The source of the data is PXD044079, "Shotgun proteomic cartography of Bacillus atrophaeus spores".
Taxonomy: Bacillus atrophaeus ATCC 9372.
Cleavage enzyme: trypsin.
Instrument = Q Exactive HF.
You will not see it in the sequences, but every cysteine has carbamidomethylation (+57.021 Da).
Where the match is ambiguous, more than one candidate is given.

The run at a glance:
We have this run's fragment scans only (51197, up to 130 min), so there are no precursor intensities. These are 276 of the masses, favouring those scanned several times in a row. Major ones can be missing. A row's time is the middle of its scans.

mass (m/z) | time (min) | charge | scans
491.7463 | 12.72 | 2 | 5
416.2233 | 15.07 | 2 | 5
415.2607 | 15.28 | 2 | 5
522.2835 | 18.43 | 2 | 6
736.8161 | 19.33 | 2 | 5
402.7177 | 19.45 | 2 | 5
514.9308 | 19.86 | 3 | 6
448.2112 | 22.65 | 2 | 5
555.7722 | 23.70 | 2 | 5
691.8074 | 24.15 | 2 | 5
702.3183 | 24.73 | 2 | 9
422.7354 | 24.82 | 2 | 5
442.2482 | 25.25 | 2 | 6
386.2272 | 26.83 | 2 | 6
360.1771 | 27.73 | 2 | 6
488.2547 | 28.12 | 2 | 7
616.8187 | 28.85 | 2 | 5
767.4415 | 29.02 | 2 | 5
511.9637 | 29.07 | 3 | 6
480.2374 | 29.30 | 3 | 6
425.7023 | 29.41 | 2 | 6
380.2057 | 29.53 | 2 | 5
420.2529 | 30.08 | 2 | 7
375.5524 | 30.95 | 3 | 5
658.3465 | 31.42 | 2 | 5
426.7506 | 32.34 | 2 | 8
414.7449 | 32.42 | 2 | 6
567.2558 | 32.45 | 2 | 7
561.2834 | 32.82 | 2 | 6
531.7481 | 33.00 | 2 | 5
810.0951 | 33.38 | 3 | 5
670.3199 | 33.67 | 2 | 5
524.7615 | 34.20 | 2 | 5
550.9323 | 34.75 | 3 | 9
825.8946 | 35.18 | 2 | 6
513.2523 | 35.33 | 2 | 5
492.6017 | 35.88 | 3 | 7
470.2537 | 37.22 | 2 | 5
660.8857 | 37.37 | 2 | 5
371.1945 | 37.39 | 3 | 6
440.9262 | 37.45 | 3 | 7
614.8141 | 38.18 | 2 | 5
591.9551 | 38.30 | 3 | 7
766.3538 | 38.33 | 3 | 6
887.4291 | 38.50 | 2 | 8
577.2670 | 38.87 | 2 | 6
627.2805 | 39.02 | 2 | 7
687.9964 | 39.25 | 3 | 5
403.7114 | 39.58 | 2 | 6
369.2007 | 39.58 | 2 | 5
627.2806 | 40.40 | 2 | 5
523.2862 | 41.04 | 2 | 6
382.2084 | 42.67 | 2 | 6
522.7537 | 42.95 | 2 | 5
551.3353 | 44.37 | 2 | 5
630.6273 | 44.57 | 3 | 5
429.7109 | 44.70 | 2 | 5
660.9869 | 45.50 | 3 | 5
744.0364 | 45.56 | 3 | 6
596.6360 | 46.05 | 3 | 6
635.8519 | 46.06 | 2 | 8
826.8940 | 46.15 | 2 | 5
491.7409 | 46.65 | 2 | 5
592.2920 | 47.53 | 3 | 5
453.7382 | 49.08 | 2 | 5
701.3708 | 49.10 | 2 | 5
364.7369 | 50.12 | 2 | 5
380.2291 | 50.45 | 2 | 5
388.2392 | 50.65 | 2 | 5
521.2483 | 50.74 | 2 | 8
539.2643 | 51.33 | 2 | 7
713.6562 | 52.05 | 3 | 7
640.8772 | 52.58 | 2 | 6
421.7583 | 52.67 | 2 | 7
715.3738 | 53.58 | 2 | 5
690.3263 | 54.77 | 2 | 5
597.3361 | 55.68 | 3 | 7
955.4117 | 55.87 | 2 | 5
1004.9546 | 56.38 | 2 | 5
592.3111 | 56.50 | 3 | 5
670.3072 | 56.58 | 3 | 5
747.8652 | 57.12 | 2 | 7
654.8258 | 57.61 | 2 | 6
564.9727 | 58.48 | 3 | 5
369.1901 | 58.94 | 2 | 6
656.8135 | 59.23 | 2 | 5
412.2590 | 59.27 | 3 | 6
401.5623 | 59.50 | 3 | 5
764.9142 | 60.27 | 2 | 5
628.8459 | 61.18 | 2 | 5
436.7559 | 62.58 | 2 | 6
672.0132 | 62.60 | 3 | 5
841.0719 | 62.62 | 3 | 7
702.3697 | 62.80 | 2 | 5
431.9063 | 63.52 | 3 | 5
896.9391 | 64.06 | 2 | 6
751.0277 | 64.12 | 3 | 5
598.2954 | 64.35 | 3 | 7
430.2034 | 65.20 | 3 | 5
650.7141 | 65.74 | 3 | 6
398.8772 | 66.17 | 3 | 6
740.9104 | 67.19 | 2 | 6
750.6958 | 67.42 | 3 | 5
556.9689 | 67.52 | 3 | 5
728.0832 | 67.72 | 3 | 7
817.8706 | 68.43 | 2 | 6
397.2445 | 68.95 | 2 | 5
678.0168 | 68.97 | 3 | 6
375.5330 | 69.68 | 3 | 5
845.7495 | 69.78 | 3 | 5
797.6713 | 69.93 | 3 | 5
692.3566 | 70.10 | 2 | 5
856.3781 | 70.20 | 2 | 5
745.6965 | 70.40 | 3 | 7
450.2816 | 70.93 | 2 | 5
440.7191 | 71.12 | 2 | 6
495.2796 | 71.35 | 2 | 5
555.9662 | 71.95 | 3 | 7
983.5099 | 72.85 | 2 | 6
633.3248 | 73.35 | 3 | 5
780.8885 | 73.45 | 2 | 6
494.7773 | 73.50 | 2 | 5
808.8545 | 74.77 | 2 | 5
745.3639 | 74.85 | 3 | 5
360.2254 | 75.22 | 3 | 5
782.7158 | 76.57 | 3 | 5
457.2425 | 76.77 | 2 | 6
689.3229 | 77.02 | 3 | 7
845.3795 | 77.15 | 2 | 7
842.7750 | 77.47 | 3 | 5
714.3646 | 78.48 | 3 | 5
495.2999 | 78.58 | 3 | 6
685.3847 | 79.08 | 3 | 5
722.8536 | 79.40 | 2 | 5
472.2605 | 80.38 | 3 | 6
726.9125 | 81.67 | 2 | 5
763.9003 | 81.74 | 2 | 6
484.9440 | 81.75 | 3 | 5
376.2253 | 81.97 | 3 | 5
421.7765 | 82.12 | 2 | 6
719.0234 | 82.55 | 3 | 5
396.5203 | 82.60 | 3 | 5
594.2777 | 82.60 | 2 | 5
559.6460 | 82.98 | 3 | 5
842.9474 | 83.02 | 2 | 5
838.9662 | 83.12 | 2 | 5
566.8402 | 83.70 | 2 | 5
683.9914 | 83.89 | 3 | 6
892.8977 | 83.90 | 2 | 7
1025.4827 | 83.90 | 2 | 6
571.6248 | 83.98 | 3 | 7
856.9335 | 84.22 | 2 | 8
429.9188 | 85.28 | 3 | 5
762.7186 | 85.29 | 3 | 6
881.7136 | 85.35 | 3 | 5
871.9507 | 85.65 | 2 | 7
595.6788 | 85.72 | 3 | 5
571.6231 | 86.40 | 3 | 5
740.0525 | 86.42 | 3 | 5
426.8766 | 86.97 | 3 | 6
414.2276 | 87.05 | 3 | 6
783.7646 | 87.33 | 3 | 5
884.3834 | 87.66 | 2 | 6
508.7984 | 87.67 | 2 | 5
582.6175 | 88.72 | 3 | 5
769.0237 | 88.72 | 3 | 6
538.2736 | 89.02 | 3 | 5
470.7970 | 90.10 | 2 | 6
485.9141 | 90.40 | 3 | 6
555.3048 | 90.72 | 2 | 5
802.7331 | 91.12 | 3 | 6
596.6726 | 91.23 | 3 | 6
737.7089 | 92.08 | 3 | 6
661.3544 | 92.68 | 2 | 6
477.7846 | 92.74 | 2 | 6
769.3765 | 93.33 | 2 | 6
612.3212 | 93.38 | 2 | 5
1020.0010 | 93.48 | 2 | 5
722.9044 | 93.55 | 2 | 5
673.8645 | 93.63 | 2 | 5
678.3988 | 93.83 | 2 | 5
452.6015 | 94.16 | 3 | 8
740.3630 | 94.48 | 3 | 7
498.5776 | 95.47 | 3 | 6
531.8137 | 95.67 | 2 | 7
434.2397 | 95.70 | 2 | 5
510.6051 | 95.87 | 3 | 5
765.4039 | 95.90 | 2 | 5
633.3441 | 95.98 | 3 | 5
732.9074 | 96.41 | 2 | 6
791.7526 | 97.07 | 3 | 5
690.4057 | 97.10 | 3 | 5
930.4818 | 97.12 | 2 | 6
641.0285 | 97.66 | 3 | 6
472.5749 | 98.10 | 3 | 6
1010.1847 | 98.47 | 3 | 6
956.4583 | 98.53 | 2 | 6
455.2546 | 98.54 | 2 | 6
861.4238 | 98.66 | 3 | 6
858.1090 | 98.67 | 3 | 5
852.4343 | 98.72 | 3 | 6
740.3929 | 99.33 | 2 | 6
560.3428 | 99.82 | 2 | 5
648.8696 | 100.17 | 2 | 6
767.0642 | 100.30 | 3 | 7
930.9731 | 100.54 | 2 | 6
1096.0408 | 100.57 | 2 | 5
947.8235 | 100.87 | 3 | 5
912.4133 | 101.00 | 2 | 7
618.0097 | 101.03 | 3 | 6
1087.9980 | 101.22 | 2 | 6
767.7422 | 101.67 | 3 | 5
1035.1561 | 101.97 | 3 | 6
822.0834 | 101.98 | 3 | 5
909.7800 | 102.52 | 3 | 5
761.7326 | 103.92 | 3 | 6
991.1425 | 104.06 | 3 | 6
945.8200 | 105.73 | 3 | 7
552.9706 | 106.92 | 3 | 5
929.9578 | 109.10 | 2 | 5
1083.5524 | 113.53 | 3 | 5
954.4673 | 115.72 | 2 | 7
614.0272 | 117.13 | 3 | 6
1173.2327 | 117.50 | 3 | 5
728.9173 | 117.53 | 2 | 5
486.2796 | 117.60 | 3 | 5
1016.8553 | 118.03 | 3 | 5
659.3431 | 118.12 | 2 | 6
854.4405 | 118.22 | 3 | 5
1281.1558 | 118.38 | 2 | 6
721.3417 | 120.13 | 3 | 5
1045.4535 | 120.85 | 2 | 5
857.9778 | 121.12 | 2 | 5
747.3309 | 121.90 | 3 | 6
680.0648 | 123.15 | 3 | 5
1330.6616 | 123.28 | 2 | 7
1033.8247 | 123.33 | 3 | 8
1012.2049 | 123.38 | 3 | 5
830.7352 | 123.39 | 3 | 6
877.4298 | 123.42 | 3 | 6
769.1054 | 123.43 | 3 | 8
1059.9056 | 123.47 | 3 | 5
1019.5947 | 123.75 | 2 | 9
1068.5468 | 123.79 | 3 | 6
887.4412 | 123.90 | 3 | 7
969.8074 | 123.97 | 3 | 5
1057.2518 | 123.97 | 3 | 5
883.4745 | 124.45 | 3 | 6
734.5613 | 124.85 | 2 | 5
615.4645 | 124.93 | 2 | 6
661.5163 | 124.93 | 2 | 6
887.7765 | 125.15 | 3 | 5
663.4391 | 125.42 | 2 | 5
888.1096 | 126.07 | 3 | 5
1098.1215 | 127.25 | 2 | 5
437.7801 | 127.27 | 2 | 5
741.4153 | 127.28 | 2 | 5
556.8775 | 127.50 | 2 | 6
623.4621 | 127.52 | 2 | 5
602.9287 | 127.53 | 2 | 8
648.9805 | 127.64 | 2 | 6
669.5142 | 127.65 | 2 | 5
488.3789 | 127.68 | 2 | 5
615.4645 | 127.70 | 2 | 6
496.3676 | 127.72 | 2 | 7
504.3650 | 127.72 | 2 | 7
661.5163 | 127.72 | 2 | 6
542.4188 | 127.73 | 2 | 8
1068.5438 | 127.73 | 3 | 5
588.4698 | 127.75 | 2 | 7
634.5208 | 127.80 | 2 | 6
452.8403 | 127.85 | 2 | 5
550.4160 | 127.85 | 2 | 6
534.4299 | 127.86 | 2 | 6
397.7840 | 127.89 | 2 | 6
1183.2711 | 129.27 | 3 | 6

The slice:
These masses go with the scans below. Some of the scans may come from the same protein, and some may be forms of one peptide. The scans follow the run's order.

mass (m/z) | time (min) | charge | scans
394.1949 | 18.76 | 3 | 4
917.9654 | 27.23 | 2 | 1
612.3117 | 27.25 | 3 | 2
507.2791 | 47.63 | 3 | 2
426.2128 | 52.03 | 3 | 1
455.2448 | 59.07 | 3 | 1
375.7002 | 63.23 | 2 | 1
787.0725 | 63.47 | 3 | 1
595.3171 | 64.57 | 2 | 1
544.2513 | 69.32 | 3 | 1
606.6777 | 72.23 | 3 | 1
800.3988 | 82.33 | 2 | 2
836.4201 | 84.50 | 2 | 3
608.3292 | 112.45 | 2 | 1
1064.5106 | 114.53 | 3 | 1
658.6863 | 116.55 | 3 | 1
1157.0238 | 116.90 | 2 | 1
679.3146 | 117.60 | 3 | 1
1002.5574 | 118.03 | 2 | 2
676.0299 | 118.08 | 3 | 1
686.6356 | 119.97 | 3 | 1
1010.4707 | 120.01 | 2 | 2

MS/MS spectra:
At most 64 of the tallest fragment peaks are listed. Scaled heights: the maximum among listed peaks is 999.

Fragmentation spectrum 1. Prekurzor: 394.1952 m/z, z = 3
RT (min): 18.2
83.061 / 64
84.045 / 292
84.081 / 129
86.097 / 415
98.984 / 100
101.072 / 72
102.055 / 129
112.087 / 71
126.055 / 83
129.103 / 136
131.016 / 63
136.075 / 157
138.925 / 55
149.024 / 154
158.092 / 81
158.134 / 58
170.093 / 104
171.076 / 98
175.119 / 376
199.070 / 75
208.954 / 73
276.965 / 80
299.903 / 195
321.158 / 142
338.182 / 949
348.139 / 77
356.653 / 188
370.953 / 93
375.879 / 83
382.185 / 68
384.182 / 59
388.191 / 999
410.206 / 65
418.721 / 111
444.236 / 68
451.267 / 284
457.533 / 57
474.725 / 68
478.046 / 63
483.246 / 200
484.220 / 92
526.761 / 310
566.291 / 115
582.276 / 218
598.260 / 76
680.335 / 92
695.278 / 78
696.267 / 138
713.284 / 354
Ions assigned:
ion	m/z
y1+ +R	175.119
y2+ +Y	338.182
y3+ +I	451.267
y4+ +D	566.291
y5+ +N	680.335
y6++ +R	418.721
y7++ +E	483.246
y8++ +S	526.761
y1-NH3+	158.092
y2-NH3+	321.158
y6-NH3++	410.206
y7-NH3++	474.725
b2-NH3+	199.070
b4-NH3+	484.220
b5-NH3+	598.260
b6-NH3+	713.284
b6-H2O++	356.653
a1+	101.072
prec-H2O+++	388.191
Imm-E-H2O	84.045
Imm-L/I	86.097
Imm-E	102.055
Imm-R-NH3	112.087
Imm-Y	136.075
Interpretation: QSERNDIYR - confident
Protein: Glutamate--tRNA ligase (gltX, A0ABN3ZL38)

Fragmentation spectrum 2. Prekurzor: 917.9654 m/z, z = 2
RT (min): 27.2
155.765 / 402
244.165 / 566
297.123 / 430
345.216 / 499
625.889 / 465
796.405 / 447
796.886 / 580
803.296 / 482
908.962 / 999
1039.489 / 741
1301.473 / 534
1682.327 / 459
Ions assigned:
ion	m/z
y2+ +PK	244.165
y3+ +T	345.216
b9+	1039.489
prec-H2O++	908.962
Interpretation: MTHVLRGEDHISNTPK - tentative
Protein: Glutamate--tRNA ligase (gltX, A0ABN3ZL38), if the peptide is right

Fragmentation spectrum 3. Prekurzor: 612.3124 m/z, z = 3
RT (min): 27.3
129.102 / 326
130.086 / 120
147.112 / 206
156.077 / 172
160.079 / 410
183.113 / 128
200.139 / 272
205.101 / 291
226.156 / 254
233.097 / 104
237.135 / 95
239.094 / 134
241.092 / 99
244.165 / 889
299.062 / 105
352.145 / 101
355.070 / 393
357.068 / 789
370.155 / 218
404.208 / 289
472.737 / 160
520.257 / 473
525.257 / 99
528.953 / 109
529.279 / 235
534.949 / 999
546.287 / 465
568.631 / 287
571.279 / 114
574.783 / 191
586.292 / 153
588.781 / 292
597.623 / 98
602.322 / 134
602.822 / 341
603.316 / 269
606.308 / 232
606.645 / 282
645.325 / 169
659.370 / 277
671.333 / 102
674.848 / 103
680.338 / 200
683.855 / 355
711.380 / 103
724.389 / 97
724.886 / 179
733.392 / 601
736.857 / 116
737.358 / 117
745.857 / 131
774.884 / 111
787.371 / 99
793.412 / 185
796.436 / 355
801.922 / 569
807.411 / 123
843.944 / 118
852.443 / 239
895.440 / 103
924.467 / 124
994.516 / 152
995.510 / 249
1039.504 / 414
Ions assigned:
ion	m/z
y1+ +K	147.112
y2+ +P	244.165
y5+ +SNT	546.287
y6+ +I	659.370
y7+ +H	796.436
y12++	683.855
y13++ +V	733.392
y14++ +H	801.922
y14+++	534.949
y15++ +T	852.443
y15+++	568.631
b2+ +MT	233.097
b3+ +H	370.155
b8+	924.467
b9+ +D	1039.504
b9++	520.257
b10++ +H	588.781
b11++ +I	645.325
b13++ +SN	745.857
y1-H2O+	129.102
y1-NH3+	130.086
y2-H2O+	226.156
y12-H2O++	674.848
y13-H2O++	724.389
y13-NH3++	724.886
y14-NH3++	793.412
b3-H2O+	352.145
b13-H2O++	736.857
b13-NH3++	737.358
b14-H2O++	787.371
a2+	205.101
prec-H2O+++	606.308
prec-NH3+++	606.645
internal-HV	237.135
Interpretation: MTHVLRGEDHISNTPK - confident
Protein: Glutamate--tRNA ligase (gltX, A0ABN3ZL38)

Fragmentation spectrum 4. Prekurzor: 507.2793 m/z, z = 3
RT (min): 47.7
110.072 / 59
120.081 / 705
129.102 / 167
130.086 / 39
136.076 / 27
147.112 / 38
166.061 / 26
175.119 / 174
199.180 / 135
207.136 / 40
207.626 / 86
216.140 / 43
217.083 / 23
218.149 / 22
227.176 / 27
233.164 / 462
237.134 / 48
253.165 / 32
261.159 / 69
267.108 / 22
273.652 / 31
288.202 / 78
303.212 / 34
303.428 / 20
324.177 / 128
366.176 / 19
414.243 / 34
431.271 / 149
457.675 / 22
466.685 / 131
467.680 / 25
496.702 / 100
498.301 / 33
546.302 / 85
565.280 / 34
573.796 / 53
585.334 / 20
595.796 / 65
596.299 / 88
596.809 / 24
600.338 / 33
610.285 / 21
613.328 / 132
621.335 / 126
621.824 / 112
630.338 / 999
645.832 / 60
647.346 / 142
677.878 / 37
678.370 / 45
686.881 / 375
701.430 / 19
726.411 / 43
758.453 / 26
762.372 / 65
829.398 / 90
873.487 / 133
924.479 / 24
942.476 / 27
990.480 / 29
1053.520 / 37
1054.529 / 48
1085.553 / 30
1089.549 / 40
Ions assigned:
ion	m/z
y1+ +R	175.119
y2+ +K	303.212
y3+ +Q	431.271
y3++	216.140
y4+ +D	546.302
y4++	273.652
y5+ +T	647.346
y5++	324.177
y6+ +D	762.372
y8+ +VE	990.480
y9++ +R	573.796
y10++ +I	630.338
y11++ +I	686.881
b2+ +FI	261.159
b6+	758.453
b7+ +D	873.487
b9+ +TD	1089.549
y3-NH3+	414.243
y3-NH3++	207.626
y9-NH3++	565.280
y10-H2O++	621.335
y10-NH3++	621.824
y11-H2O++	677.878
y11-NH3++	678.370
a2+	233.164
internal-II-CO	199.180
internal-DT	217.083
internal-II	227.176
internal-IRVE	498.301
Imm-F	120.081
Interpretation: FIIRVEDTDQKR - confident
Protein: Glutamate--tRNA ligase (gltX, A0ABN3ZL38)

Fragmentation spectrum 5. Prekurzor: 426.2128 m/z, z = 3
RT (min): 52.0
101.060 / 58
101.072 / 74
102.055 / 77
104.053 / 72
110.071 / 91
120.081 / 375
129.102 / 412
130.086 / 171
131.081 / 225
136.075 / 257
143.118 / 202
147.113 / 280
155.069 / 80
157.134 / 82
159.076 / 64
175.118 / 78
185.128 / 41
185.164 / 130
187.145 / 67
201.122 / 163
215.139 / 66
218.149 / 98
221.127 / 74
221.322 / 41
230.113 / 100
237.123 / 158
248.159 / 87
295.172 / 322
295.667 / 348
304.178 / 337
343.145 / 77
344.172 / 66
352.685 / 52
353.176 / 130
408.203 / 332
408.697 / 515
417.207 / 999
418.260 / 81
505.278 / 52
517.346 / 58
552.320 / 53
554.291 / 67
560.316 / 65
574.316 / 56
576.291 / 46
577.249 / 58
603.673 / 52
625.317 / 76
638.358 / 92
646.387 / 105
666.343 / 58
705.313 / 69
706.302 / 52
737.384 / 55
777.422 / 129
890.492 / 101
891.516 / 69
Ions assigned: no ion series assigned
Interpretation: no peptide assigned

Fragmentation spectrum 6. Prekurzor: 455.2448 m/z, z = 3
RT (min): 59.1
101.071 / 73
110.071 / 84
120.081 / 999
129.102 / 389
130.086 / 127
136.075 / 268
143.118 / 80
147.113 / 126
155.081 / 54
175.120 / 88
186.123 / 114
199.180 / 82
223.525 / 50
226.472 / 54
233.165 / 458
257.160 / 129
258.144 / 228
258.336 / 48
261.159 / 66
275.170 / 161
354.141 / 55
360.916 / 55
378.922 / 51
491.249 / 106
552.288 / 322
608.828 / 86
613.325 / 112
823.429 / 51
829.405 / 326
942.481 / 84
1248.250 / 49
Compared with scan 4, this peptide measures about 156.10 Da lighter. Shared peaks include scan 4's b2+. Shifted by that mass, divided by the ion's charge: scan 4's y2+ to 147.113 (y1+ here), y3+ to 275.170 (y2+ here), y5+ to 491.249 (y4+ here), y10++ to 552.288 (y9++ here), y11++ to 608.828 (y10++ here).
Ions assigned:
ion	m/z
y1+ +K	147.113
y2+ +Q	275.170
y4+ +TD	491.249
y9++	552.288
y10++ +I	608.828
b2+ +FI	261.159
y1-H2O+	129.102
y1-NH3+	130.086
y2-NH3+	258.144
b4-NH3++	257.160
a2+	233.165
Imm-Q	101.071
Imm-F	120.081
Interpretation: FIIRVEDTDQK - confident
Protein: Glutamate--tRNA ligase (gltX, A0ABN3ZL38)

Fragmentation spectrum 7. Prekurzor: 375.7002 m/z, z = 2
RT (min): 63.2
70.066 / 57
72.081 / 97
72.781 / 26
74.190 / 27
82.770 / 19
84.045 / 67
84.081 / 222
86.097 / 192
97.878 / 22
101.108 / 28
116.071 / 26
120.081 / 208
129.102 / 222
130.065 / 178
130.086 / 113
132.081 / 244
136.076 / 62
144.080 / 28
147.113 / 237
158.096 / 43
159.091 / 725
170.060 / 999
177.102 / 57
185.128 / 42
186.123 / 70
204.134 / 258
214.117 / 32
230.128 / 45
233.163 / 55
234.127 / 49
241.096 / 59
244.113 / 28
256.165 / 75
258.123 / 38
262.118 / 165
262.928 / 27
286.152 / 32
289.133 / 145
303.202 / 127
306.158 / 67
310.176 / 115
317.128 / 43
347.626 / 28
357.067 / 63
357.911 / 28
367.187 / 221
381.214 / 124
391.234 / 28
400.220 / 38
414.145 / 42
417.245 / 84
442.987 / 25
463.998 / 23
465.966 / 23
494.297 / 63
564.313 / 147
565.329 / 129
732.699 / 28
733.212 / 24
Ions assigned: no ion series assigned
Interpretation: unidentified

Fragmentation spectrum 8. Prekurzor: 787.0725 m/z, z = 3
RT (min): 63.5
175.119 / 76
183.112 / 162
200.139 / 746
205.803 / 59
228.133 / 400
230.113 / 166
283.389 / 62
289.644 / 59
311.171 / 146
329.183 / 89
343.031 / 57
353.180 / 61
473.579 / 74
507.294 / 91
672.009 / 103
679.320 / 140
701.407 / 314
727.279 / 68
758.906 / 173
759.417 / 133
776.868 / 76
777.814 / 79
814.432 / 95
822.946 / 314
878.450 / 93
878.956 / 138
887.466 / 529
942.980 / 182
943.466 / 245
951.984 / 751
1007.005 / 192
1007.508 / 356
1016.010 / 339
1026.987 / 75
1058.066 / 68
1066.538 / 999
Ions assigned:
ion	m/z
y1+ +R	175.119
y9++	507.294
y12++ +QFL	701.407
y13++ +D	758.906
y14++ +Q	822.946
y15++ +E	887.466
y16++ +E	951.984
y17++ +Q	1016.010
y18++ +T	1066.538
b2+ +NL	228.133
b3+ +T	329.183
y14-NH3++	814.432
y15-H2O++	878.450
y15-NH3++	878.956
y16-H2O++	942.980
y16-NH3++	943.466
y17-H2O++	1007.005
y17-NH3++	1007.508
b3-H2O+	311.171
a2+	200.139
internal-TQ	230.113
Interpretation: NLTQEEQDQFLAEGRKPSIR - fairly confident
Protein: Glutamate--tRNA ligase (gltX, A0ABN3ZL38)

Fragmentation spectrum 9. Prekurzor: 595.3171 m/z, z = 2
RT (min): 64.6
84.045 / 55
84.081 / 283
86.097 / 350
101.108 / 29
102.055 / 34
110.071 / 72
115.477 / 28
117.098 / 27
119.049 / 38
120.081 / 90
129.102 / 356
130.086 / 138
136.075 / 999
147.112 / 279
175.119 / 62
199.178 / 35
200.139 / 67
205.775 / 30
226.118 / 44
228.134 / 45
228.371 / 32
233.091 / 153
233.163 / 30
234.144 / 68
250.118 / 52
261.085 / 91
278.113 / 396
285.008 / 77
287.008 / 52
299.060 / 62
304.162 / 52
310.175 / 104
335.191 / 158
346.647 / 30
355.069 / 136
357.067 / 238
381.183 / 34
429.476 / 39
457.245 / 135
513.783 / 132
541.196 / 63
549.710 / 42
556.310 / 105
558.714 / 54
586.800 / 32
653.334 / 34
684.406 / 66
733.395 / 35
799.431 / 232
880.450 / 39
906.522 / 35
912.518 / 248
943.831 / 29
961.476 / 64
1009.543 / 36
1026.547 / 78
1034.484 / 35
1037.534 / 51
Ions assigned:
ion	m/z
y1+ +K	147.112
y2+ +Y	310.175
y3+ +F	457.245
y4+ +V	556.310
y5+ +K	684.406
y6+ +D	799.431
y7+ +I	912.518
y8+ +N	1026.547
y8++	513.783
b2+ +YN	278.113
b6+	733.395
b7+ +F	880.450
y1-H2O+	129.102
y1-NH3+	130.086
y8-NH3+	1009.543
b2-NH3+	261.085
a2+	250.118
prec-NH3++	586.800
internal-NI-CO	200.139
internal-NI	228.134
Imm-K-NH3	84.081
Imm-L/I	86.097
Imm-K	101.108
Imm-F	120.081
Imm-Y	136.075
Interpretation: YNIDKVFYK - confident
Protein: Excinuclease (BATR1942_14240, A0ABM5M0R0)

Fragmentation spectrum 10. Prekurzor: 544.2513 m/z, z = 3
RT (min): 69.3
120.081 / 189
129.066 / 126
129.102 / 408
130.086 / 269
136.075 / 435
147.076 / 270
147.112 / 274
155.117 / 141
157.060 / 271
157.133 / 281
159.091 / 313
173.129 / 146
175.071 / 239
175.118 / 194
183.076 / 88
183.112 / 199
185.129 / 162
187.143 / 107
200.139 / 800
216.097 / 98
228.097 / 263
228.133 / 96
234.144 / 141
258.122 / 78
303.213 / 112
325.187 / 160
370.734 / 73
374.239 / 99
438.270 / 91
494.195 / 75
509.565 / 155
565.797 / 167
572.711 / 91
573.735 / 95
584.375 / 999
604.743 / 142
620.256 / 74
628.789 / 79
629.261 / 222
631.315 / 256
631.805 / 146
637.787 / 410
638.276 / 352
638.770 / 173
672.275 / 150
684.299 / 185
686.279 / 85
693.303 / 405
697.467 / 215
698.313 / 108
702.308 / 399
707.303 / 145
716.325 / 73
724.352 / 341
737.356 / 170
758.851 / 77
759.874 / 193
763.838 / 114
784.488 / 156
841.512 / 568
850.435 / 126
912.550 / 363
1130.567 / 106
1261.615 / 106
Ions assigned:
ion	m/z
y1+ +K	147.112
y11++	637.787
y12++ +E	702.308
y13++ +I	758.851
b2+ +NI	228.133
y1-H2O+	129.102
y1-NH3+	130.086
y12-H2O++	693.303
a2+	200.139
Imm-Y	136.075
Interpretation: NIEGGEQSQLNYLK with a calcium ion in place of two protons (+37.947 Da) (unlocalised) - tentative
Protein: Glutamate--tRNA ligase (gltX, A0ABN3ZL38), if the peptide is right

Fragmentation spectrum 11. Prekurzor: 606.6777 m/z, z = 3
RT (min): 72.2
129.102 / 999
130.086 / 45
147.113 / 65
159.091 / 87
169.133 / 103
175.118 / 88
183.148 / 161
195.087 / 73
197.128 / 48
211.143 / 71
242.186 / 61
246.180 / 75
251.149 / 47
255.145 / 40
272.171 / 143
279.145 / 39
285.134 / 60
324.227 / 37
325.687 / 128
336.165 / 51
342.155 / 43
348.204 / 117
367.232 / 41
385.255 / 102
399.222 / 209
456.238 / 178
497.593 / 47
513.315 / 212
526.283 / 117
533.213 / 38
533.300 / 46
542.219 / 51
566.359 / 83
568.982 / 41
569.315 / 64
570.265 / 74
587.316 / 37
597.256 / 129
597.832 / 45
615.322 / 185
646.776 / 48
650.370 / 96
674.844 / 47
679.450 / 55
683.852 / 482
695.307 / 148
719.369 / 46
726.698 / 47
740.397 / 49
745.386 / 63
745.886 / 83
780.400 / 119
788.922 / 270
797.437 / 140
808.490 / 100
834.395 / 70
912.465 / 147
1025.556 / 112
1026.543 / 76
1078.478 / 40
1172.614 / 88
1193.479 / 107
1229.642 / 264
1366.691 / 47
Ions assigned:
ion	m/z
y1+ +R	175.118
y2+ +P	272.171
y3+ +I	385.255
y4+ +Q	513.315
y5+ +H	650.370
y5++	325.687
y6+ +F	797.437
y6++	399.222
y7+ +D	912.465
y8+ +I	1025.556
y9+ +F	1172.614
y10+ +G	1229.642
y10++	615.322
y11+ +H	1366.691
y11++	683.852
y12++ +I	740.397
y13++ +P	788.922
y13+++	526.283
y14+++ +K	568.982
b2+ +IK	242.186
y2-NH3+	255.145
y6-NH3+	780.400
y11-H2O++	674.844
internal-PI-CO	183.148
internal-HG	195.087
internal-PI	211.143
internal-IH	251.149
internal-FH	285.134
internal-HGF	342.155
internal-PIH	348.204
y14+++ M+1	569.315
Interpretation: IKPIHGFIDFHQIPR - confident
Protein: Excinuclease (BATR1942_14240, A0ABM5M0R0)

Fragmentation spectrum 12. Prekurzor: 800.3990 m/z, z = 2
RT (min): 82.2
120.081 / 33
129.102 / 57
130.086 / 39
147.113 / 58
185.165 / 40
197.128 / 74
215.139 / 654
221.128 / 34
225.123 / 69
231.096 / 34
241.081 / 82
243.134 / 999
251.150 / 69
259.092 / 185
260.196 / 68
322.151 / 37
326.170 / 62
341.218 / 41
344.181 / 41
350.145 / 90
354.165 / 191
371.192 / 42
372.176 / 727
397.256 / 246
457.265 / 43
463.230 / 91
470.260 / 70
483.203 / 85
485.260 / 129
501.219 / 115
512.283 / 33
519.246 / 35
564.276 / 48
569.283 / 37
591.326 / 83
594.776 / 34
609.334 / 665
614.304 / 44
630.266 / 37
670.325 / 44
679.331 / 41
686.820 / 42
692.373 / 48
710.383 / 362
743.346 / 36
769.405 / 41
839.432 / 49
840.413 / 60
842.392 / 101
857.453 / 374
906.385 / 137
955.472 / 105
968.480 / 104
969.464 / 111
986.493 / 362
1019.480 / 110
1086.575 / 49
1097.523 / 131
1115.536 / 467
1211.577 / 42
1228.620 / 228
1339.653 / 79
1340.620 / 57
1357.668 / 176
Ions assigned:
ion	m/z
y1+ +K	147.113
y2+ +I	260.196
y3+ +H	397.256
y4+ +D	512.283
y5+ +P	609.334
y6+ +T	710.383
y7+ +F	857.453
y8+ +E	986.493
y9+ +E	1115.536
y10+ +L	1228.620
y11+ +E	1357.668
y11++	679.331
b2+ +LE	243.134
b3+ +E	372.176
b4+ +L	485.260
b5+ +E	614.304
b6+ +E	743.346
y1-H2O+	129.102
y1-NH3+	130.086
y5-H2O+	591.326
y6-H2O+	692.373
y8-H2O+	968.480
y8-NH3+	969.464
y9-H2O+	1097.523
y11-H2O+	1339.653
y11-H2O++	670.325
b2-H2O+	225.123
b3-H2O+	354.165
a2+	215.139
a3+	344.181
a4+	457.265
internal-EE-CO	231.096
internal-EE-H2O	241.081
internal-HI	251.150
internal-EE	259.092
internal-PDH	350.145
internal-PDHI	463.230
internal-EELE	501.219
internal-LEEF	519.246
Imm-F	120.081
Interpretation: LEELEEFTPDHIK - confident
Protein: Glutamate--tRNA ligase (gltX, A0ABN3ZL38)

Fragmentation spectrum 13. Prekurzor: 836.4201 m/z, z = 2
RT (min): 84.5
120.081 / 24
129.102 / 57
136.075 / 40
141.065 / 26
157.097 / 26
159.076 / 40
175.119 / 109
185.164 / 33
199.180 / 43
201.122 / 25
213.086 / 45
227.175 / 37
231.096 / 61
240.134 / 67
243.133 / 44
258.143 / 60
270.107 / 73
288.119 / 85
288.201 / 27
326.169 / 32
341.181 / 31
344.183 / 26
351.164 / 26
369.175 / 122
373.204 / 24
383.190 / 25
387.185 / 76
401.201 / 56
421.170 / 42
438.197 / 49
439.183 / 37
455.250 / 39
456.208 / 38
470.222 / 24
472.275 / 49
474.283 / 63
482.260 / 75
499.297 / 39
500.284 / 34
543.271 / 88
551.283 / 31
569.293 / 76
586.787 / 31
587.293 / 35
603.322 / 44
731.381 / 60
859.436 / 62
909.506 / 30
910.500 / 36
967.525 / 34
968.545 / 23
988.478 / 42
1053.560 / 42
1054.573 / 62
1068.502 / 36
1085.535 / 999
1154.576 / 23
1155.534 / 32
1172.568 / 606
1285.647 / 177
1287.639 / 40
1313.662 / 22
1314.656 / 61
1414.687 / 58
Ions assigned:
ion	m/z
y1+ +R	175.119
y2+ +I	288.201
y3+ +W	474.283
y4+ +E	603.322
y5+ +Q	731.381
y6+ +Q	859.436
y7+ +E	988.478
y8+ +P	1085.535
y8++	543.271
y9+ +S	1172.568
y9++	586.787
y10+ +L	1285.647
y11+ +E	1414.687
b2+ +VG	157.097
b3+ +T	258.143
b4+ +E	387.185
b6+ +LS	587.293
y8-NH3+	1068.502
y9-NH3+	1155.534
b3-H2O+	240.134
b4-H2O+	369.175
b5-H2O+	482.260
b6-H2O+	569.293
a2+	129.102
internal-GT-H2O	141.065
internal-GT	159.076
internal-LS	201.122
internal-TE-H2O	213.086
internal-TE	231.096
internal-EL	243.133
internal-GTE-H2O	270.107
internal-GTE	288.119
internal-TEL-H2O	326.169
internal-TEL	344.183
internal-GTEL	401.201
Interpretation: VGTELSPEQQEWIR - confident
Protein: Glutamate--tRNA ligase (gltX, A0ABN3ZL38)

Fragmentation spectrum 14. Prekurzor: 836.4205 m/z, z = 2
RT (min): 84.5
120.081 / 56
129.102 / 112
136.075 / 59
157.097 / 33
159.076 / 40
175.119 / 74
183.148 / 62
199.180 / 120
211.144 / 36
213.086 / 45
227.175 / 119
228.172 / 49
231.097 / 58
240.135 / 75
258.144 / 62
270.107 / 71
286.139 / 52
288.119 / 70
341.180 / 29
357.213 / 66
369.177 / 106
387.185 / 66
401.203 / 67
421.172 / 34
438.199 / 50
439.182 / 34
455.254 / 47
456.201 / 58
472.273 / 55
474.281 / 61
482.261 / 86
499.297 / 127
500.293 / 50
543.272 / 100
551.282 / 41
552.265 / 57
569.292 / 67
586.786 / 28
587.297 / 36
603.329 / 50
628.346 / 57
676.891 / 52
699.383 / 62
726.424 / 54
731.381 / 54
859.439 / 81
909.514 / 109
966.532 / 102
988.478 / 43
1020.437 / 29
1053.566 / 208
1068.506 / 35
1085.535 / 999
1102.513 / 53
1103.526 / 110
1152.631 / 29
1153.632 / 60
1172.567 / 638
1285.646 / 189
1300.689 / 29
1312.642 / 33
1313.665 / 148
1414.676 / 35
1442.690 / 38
The same precursor as scan 13 and at about the same time. Shared peaks include scan 13's y5+, y6+, y7+, y8+, y8++, y9+, y9++ and y10+.
Ions assigned:
ion	m/z
y1+ +R	175.119
y3+ +WI	474.281
y4+ +E	603.329
y5+ +Q	731.381
y6+ +Q	859.439
y7+ +E	988.478
y8+ +P	1085.535
y8++	543.272
y9+ +S	1172.567
y9++	586.786
y10+ +L	1285.646
b2+ +VG	157.097
b3+ +T	258.144
b4+ +E	387.185
b6+ +LS	587.297
y8-NH3+	1068.506
b3-H2O+	240.135
b4-H2O+	369.177
b5-H2O+	482.261
b6-H2O+	569.292
a2+	129.102
internal-GT	159.076
internal-TE-H2O	213.086
internal-TE	231.097
internal-GTE-H2O	270.107
internal-GTE	288.119
internal-GTEL	401.203
Interpretation: VGTELSPEQQEWIR - confident
Protein: Glutamate--tRNA ligase (gltX, A0ABN3ZL38)
Probable second peptide in the scan: LLIDKGHKDIAFVSGPLAEPINR [z=3] - b2+ 227.175, y4+ 499.297, y8+ 909.514, y9+ 966.532, y10+ 1053.566, y11+ 1152.631

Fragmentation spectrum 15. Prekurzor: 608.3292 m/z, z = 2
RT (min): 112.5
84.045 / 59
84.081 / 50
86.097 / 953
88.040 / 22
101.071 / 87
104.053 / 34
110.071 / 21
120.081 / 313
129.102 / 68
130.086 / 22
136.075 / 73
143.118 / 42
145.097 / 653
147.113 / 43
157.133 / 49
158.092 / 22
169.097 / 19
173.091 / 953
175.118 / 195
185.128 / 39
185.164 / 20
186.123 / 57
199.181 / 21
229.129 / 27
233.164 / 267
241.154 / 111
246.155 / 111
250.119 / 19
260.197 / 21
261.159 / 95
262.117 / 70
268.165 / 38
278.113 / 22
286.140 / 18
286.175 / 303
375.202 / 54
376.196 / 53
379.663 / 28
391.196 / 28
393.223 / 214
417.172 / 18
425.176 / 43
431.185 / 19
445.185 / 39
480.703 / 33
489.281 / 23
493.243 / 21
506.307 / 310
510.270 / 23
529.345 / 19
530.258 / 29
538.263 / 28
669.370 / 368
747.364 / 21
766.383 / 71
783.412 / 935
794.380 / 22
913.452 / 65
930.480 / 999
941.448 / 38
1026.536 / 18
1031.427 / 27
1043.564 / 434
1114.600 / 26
Ions assigned:
ion	m/z
y1+ +R	175.118
y2+ +A	246.155
y3+ +F	393.223
y4+ +L	506.307
y5+ +Y	669.370
y6+ +N	783.412
y7+ +F	930.480
y8+ +L	1043.564
y9+ +A	1114.600
b2+ +TA	173.091
b3+ +L	286.175
y1-NH3+	158.092
y2-NH3+	229.129
y3-NH3+	376.196
y4-NH3+	489.281
y6-NH3+	766.383
y7-NH3+	913.452
y8-NH3+	1026.536
b3-H2O+	268.165
b5-NH3+	530.258
a2+	145.097
internal-AL-CO	157.133
internal-AL	185.128
internal-LF-CO	233.164
internal-NY-CO	250.119
internal-LF	261.159
internal-FN	262.117
internal-NY	278.113
internal-LFN	375.202
internal-NYL	391.196
internal-LFNY	538.263
Imm-L/I	86.097
Imm-F	120.081
Imm-Y	136.075
Interpretation: TALFNYLFAR - confident
Protein: Glutamate--tRNA ligase (gltX, A0ABN3ZL38)

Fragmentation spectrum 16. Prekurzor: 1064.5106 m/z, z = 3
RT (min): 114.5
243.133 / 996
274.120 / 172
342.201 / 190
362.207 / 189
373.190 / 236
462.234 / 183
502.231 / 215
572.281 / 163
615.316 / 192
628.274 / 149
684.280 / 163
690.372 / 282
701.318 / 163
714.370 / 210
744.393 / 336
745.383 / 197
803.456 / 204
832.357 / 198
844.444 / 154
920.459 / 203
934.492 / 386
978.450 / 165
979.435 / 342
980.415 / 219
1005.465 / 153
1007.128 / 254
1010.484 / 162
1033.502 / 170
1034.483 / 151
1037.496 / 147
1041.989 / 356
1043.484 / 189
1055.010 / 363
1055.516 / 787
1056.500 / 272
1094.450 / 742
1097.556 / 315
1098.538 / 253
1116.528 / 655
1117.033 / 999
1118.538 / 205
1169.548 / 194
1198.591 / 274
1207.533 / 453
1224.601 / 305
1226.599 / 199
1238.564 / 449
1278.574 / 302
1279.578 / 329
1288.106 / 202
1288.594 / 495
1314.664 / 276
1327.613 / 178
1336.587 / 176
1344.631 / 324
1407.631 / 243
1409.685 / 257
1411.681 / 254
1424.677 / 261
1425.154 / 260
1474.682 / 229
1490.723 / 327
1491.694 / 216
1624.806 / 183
Ions assigned:
ion	m/z
y3+ +QSK	362.207
y6+ +NTL	690.372
y7+ +I	803.456
y8+ +M	934.492
y9+ +Y	1097.556
y10+ +T	1198.591
y12+ +YE	1490.723
y18++	1116.528
y20++ +ED	1238.564
y21++ +V	1288.106
y22++ +L	1344.631
y23++ +C	1424.677
b2+ +IE	243.133
b3+ +V	342.201
b4+ +C	502.231
b5+ +L	615.316
b9+	1055.516
y21-NH3++	1279.578
b9-H2O+	1037.496
internal-VCL	373.190
y18++ M+1	1117.033
Interpretation: IEVCLVEDPMDREIYETYMINTLQSK with an M+2 precursor - confident
Protein: Excinuclease (BATR1942_14240, A0ABM5M0R0)

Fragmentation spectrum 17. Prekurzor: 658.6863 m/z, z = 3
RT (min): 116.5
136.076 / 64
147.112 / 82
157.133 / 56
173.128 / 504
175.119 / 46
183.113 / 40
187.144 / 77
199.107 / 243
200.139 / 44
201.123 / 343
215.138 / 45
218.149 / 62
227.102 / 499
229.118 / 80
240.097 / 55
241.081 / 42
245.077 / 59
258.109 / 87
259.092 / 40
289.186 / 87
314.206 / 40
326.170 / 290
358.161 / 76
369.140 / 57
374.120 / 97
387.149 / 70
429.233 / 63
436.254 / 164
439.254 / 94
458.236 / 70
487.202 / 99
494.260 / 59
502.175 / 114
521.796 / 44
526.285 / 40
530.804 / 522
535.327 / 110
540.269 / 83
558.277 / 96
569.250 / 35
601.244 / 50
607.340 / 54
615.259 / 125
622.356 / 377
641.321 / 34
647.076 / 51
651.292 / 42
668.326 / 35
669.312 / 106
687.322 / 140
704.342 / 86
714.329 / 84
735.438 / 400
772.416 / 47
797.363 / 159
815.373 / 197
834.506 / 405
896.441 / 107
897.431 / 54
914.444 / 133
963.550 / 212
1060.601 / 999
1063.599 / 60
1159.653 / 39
Ions assigned:
ion	m/z
y1+ +K	147.112
y2+ +A	218.149
y3+ +A	289.186
y4+ +F	436.254
y5+ +V	535.327
y6+ +S	622.356
y7+ +L	735.438
y8+ +V	834.506
y9+ +E	963.550
y10+ +P	1060.601
y10++	530.804
b2+ +TV	201.123
b3+ +L	314.206
b4+ +D	429.233
b5+ +E	558.277
b6+ +E	687.322
b7+ +Q	815.373
b8+ +V	914.444
y2-H2O+	200.139
y10-H2O++	521.796
b2-H2O+	183.113
b5-H2O+	540.269
b6-H2O+	669.312
b7-H2O+	797.363
b8-H2O+	896.441
a2+	173.128
internal-PE-CO	199.107
internal-PE	227.102
internal-LD	229.118
internal-EQ-H2O	240.097
internal-EE-H2O	241.081
internal-DE	245.077
internal-EQ	258.109
internal-EE	259.092
internal-VPE	326.170
internal-LDE	358.161
internal-EEQ-H2O	369.140
internal-DEE	374.120
internal-EEQ	387.149
internal-PEVL	439.254
internal-LDEE	487.202
internal-DEEQ	502.175
internal-PEVLS	526.285
Interpretation: TVLDEEQVPEVLSVFAAK - confident
Protein: Glutamate--tRNA ligase (gltX, A0ABN3ZL38)

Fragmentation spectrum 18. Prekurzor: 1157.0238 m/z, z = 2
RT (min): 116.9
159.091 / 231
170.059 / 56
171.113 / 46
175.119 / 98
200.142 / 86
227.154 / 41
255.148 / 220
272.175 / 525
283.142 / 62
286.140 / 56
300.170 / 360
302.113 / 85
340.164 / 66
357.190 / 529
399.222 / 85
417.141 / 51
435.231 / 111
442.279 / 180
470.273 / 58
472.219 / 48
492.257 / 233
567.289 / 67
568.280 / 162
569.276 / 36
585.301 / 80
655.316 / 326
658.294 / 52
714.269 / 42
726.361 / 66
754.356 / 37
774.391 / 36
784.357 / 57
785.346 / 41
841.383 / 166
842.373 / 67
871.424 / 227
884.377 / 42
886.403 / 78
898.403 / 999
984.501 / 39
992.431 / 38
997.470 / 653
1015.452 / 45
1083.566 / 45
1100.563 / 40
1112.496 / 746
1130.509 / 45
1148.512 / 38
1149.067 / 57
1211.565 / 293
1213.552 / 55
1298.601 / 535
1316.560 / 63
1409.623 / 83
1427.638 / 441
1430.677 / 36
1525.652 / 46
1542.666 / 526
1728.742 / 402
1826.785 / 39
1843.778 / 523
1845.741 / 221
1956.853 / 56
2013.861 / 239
Ions assigned:
ion	m/z
y1+ +R	175.119
y3+ +PY	435.231
y4+ +G	492.257
y5+ +Y	655.316
y6+ +E	784.357
y7+ +G	841.383
y8+ +G	898.403
y9+ +V	997.470
y10+ +D	1112.496
y11+ +V	1211.565
y12+ +S	1298.601
y13+ +E	1427.638
y14+ +D	1542.666
y15+ +W	1728.742
y16+ +D	1843.778
y17+ +I	1956.853
y18+ +G	2013.861
b2+ +WL	300.170
b3+ +G	357.190
b4+ +I	470.273
b5+ +D	585.301
b7+ +WD	886.403
b8+ +E	1015.452
b11+ +SVD	1316.560
y13-H2O+	1409.623
y14-NH3+	1525.652
b5-H2O+	567.289
a2+	272.175
a4+	442.279
prec-NH3++	1148.512
internal-LG	171.113
internal-GID	286.140
internal-DW	302.113
internal-LGID	399.222
internal-DWD	417.141
internal-GIDW	472.219
Imm-W	159.091
Interpretation: WLGIDWDESVDVGGEYGPYR - confident
Protein: Glutamate--tRNA ligase (gltX, A0ABN3ZL38)

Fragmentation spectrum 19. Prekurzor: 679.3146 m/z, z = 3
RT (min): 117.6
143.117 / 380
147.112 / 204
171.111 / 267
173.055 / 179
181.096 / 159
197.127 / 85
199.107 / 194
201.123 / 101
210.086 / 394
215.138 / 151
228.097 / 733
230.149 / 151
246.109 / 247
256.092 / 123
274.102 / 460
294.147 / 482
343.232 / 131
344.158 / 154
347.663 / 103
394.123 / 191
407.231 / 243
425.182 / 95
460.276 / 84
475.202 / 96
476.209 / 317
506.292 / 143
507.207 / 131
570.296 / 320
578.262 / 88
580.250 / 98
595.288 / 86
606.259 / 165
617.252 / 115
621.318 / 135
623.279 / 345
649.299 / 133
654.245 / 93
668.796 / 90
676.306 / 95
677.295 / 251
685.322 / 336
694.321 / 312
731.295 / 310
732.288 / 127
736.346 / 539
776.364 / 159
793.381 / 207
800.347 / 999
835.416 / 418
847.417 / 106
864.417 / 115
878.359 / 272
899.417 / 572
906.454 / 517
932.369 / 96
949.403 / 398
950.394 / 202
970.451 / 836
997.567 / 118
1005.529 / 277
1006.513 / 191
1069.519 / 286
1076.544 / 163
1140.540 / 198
Ions assigned:
ion	m/z
y1+ +K	147.112
y2+ +M[Oxidation]	294.147
y3+ +L	407.231
y4+ +Y	570.296
y5+ +D	685.322
y6+ +D	800.347
y7+ +V	899.417
y8+ +A	970.451
y9+ +V	1069.519
b2+ +DG	173.055
b3+ +T	274.102
y2-CH4SO+	230.149
y3-CH4SO+	343.232
y4-CH4SO+	506.292
y5-CH4SO+	621.318
y6-CH4SO+	736.346
y7-CH4SO+	835.416
y8-CH4SO+	906.454
y9-CH4SO+	1005.529
b3-H2O+	256.092
b6-H2O+	617.252
b7-H2O+	731.295
b7-NH3+	732.288
b8-H2O+	878.359
b9-H2O+	949.403
b9-NH3+	950.394
a3+	246.109
internal-AV-CO	143.117
internal-AV	171.111
internal-TP-H2O	181.096
internal-TP	199.107
internal-DDY	394.123
internal-YNF	425.182
internal-PTYN	476.209
internal-DDYL	507.207
internal-PTYNF	623.279
internal-PTYNFA	694.321
Interpretation: DGTPTYNFAVAVDDYLM[Oxidation]K - confident
Protein: Glutamate--tRNA ligase (gltX, A0ABN3ZL38)

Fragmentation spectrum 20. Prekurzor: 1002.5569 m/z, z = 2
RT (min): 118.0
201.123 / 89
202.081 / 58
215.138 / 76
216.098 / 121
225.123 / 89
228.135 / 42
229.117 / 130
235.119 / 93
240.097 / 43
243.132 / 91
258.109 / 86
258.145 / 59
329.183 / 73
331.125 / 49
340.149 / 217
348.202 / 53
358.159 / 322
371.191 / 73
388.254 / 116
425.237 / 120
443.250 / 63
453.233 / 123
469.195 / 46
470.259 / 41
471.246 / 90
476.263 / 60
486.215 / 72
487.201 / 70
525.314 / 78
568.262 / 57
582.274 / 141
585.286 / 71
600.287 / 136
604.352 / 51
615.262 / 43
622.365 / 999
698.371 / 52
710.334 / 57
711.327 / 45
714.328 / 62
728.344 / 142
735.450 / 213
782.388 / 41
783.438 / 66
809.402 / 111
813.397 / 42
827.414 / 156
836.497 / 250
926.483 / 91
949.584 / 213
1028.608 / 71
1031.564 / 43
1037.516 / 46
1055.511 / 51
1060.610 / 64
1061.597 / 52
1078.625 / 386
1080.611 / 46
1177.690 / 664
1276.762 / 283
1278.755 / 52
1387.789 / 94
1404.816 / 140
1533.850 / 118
Ions assigned:
ion	m/z
y3+ +LQK	388.254
y4+ +H	525.314
y5+ +P	622.365
y6+ +L	735.450
y7+ +T	836.497
y8+ +L	949.584
y9+ +E	1078.625
y10+ +V	1177.690
y11+ +V	1276.762
y12+ +Q	1404.816
y13+ +E	1533.850
b2+ +EL	243.132
b3+ +D	358.159
b4+ +L	471.246
b5+ +E	600.287
b6+ +Q	728.344
b7+ +V	827.414
b8+ +V	926.483
y2-NH3+	258.145
y9-H2O+	1060.610
y9-NH3+	1061.597
y12-NH3+	1387.789
b2-H2O+	225.123
b3-H2O+	340.149
b4-H2O+	453.233
b5-H2O+	582.274
b6-H2O+	710.334
b7-H2O+	809.402
b9-H2O+	1037.516
a2+	215.138
a4+	443.250
internal-LD-CO	201.123
internal-QV	228.135
internal-LD	229.117
internal-PH	235.119
internal-EQ-H2O	240.097
internal-EQ	258.109
internal-LPH	348.202
internal-LEQ	371.191
internal-LEQV	470.259
internal-PHLQ	476.263
internal-DLEQ	486.215
Interpretation: ELDLEQVVELTLPHLQK - confident
Protein: Glutamate--tRNA ligase (gltX, A0ABN3ZL38)

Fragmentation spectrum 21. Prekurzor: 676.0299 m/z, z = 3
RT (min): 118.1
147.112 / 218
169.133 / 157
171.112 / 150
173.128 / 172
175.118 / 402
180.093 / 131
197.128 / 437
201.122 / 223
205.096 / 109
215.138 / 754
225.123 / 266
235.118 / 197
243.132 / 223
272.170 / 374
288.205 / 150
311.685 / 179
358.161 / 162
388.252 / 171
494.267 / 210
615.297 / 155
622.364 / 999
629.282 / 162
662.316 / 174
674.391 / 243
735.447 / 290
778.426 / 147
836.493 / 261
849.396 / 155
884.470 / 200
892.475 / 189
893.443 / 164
Relative to scan 20, this peptide measures about 21.97 Da heavier. The peaks in common include scan 20's b2+, b3+, y3+, y5+, y6+ and y7+. Shifted by that mass: scan 20's b7+ to 849.396.
Ions assigned:
ion	m/z
y1+ +K	147.112
y3+ +LQ	388.252
y5+ +PH	622.364
y5++	311.685
y6+ +L	735.447
y7+ +T	836.493
y13++	778.426
y15++ +DL	892.475
b2+ +EL	243.132
b3+ +D	358.161
b7+	849.396
b2-H2O+	225.123
a2+	215.138
internal-PH	235.118
Interpretation: ELDLEQVVELTLPHLQK plus a sodium ion in place of a proton (+21.982 Da), site not determined - fairly confident
Protein: Glutamate--tRNA ligase (gltX, A0ABN3ZL38)

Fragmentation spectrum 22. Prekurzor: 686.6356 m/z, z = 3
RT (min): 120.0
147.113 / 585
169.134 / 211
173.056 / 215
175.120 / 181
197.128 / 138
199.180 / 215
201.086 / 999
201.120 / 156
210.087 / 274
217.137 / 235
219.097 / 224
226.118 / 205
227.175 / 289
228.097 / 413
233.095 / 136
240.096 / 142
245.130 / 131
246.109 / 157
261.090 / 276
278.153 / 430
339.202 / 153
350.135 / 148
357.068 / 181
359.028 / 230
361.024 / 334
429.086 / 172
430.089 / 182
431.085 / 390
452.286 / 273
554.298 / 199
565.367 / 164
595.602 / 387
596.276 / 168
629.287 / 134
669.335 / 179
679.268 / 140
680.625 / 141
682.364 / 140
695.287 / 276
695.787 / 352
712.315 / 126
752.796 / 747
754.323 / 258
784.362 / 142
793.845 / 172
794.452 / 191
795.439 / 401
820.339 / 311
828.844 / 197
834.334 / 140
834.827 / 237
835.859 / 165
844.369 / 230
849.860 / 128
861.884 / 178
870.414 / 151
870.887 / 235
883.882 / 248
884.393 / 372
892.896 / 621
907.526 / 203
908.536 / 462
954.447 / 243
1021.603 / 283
Ions assigned: no ion series assigned
Interpretation: no reliable match

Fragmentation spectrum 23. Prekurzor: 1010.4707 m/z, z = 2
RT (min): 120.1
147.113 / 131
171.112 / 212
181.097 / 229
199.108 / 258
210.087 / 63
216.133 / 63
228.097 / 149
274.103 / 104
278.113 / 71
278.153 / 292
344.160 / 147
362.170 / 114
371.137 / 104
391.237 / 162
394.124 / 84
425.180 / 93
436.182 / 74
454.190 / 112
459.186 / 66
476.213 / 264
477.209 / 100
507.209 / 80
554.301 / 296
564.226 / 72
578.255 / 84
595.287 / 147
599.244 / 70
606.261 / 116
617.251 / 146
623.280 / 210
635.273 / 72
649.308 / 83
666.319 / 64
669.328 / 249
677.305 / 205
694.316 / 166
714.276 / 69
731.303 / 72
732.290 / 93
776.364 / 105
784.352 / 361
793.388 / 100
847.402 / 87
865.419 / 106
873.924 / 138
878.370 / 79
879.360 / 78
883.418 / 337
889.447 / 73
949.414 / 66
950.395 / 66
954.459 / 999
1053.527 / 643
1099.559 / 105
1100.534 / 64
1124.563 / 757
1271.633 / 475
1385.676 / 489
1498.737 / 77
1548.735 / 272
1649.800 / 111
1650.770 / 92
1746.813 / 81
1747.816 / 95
Relative to scan 19, this peptide measures about 16.00 Da lighter. The peaks in common include that scan's b3+ and y1+. Moved by the same mass: that scan's y2+ to 278.153, y3+ to 391.237, y4+ to 554.301, y5+ to 669.328, y6+ to 784.352.
Ions assigned:
ion	m/z
y1+ +K	147.113
y2+ +M	278.153
y3+ +L	391.237
y4+ +Y	554.301
y5+ +D	669.328
y6+ +D	784.352
y7+ +V	883.418
y8+ +A	954.459
y9+ +V	1053.527
y10+ +A	1124.563
y11+ +F	1271.633
y12+ +N	1385.676
y13+ +Y	1548.735
y14+ +T	1649.800
y15++ +P	873.924
b3+ +DGT	274.103
b6+ +PTY	635.273
y7-H2O+	865.419
b5-H2O+	454.190
b6-H2O+	617.251
b7-H2O+	731.303
b7-NH3+	732.290
b8-H2O+	878.370
b9-NH3+	950.395
internal-AV	171.112
internal-TP-H2O	181.097
internal-TP	199.108
internal-YN	278.113
internal-PTY-H2O	344.160
internal-PTY	362.170
internal-DDY	394.124
internal-YNF	425.180
internal-PTYN	476.213
internal-DDYL	507.209
internal-PTYNF	623.280
internal-PTYNFA	694.316
Interpretation: DGTPTYNFAVAVDDYLMK - confident
Protein: Glutamate--tRNA ligase (gltX, A0ABN3ZL38)

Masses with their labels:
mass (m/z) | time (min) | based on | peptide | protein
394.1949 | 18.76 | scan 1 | QSERNDIYR | gltX
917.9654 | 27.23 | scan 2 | MTHVLRGEDHISNTPK (uncertain) | gltX, if the peptide is right
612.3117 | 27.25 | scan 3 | MTHVLRGEDHISNTPK | gltX
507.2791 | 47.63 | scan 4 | FIIRVEDTDQKR | gltX
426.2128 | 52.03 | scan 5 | unassigned | -
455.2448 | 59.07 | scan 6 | FIIRVEDTDQK | gltX
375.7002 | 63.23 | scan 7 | unassigned | -
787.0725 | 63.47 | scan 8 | NLTQEEQDQFLAEGRKPSIR | gltX
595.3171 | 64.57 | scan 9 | YNIDKVFYK | Excinuclease (A0ABM5M0R0)
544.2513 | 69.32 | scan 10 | NIEGGEQSQLNYLK and a calcium ion in place of two protons (+37.947 Da), position not fixed by the fragments (only a guess) | gltX, if the peptide is right
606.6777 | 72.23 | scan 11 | IKPIHGFIDFHQIPR | Excinuclease (A0ABM5M0R0)
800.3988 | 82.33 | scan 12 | LEELEEFTPDHIK | gltX
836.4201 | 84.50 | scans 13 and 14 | VGTELSPEQQEWIR | gltX
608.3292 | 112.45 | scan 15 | TALFNYLFAR | gltX
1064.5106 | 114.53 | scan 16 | IEVCLVEDPMDREIYETYMINTLQSK with an M+2 precursor | Excinuclease (A0ABM5M0R0)
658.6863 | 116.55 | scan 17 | TVLDEEQVPEVLSVFAAK | gltX
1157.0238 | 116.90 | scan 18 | WLGIDWDESVDVGGEYGPYR | gltX
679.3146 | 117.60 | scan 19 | DGTPTYNFAVAVDDYLM[Oxidation]K | gltX
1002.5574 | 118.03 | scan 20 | ELDLEQVVELTLPHLQK | gltX
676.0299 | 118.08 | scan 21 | ELDLEQVVELTLPHLQK + a sodium ion in place of a proton (+21.982 Da) (site open) | gltX
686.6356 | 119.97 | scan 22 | unassigned | -
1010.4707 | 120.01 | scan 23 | DGTPTYNFAVAVDDYLMK | gltX

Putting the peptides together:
- Scans 1, 3, 4, 6, 8, 12, 13, 14, 15, 17, 18, 19, 20, 21 and 23: 12 peptides of Glutamate--tRNA ligase (gltX, A0ABN3ZL38). These scans cover residues 24-33, 39-50, 65-93, 137-156, 191-224, 331-347, 351-364 and 400-430 of its 483 residues. Scans 2 and 10 may belong here too.
- Scans 9, 11 and 16: 3 peptides of Excinuclease (BATR1942_14240, A0ABM5M0R0). These scans cover residues 27-41 and 90-124 of its 124 residues.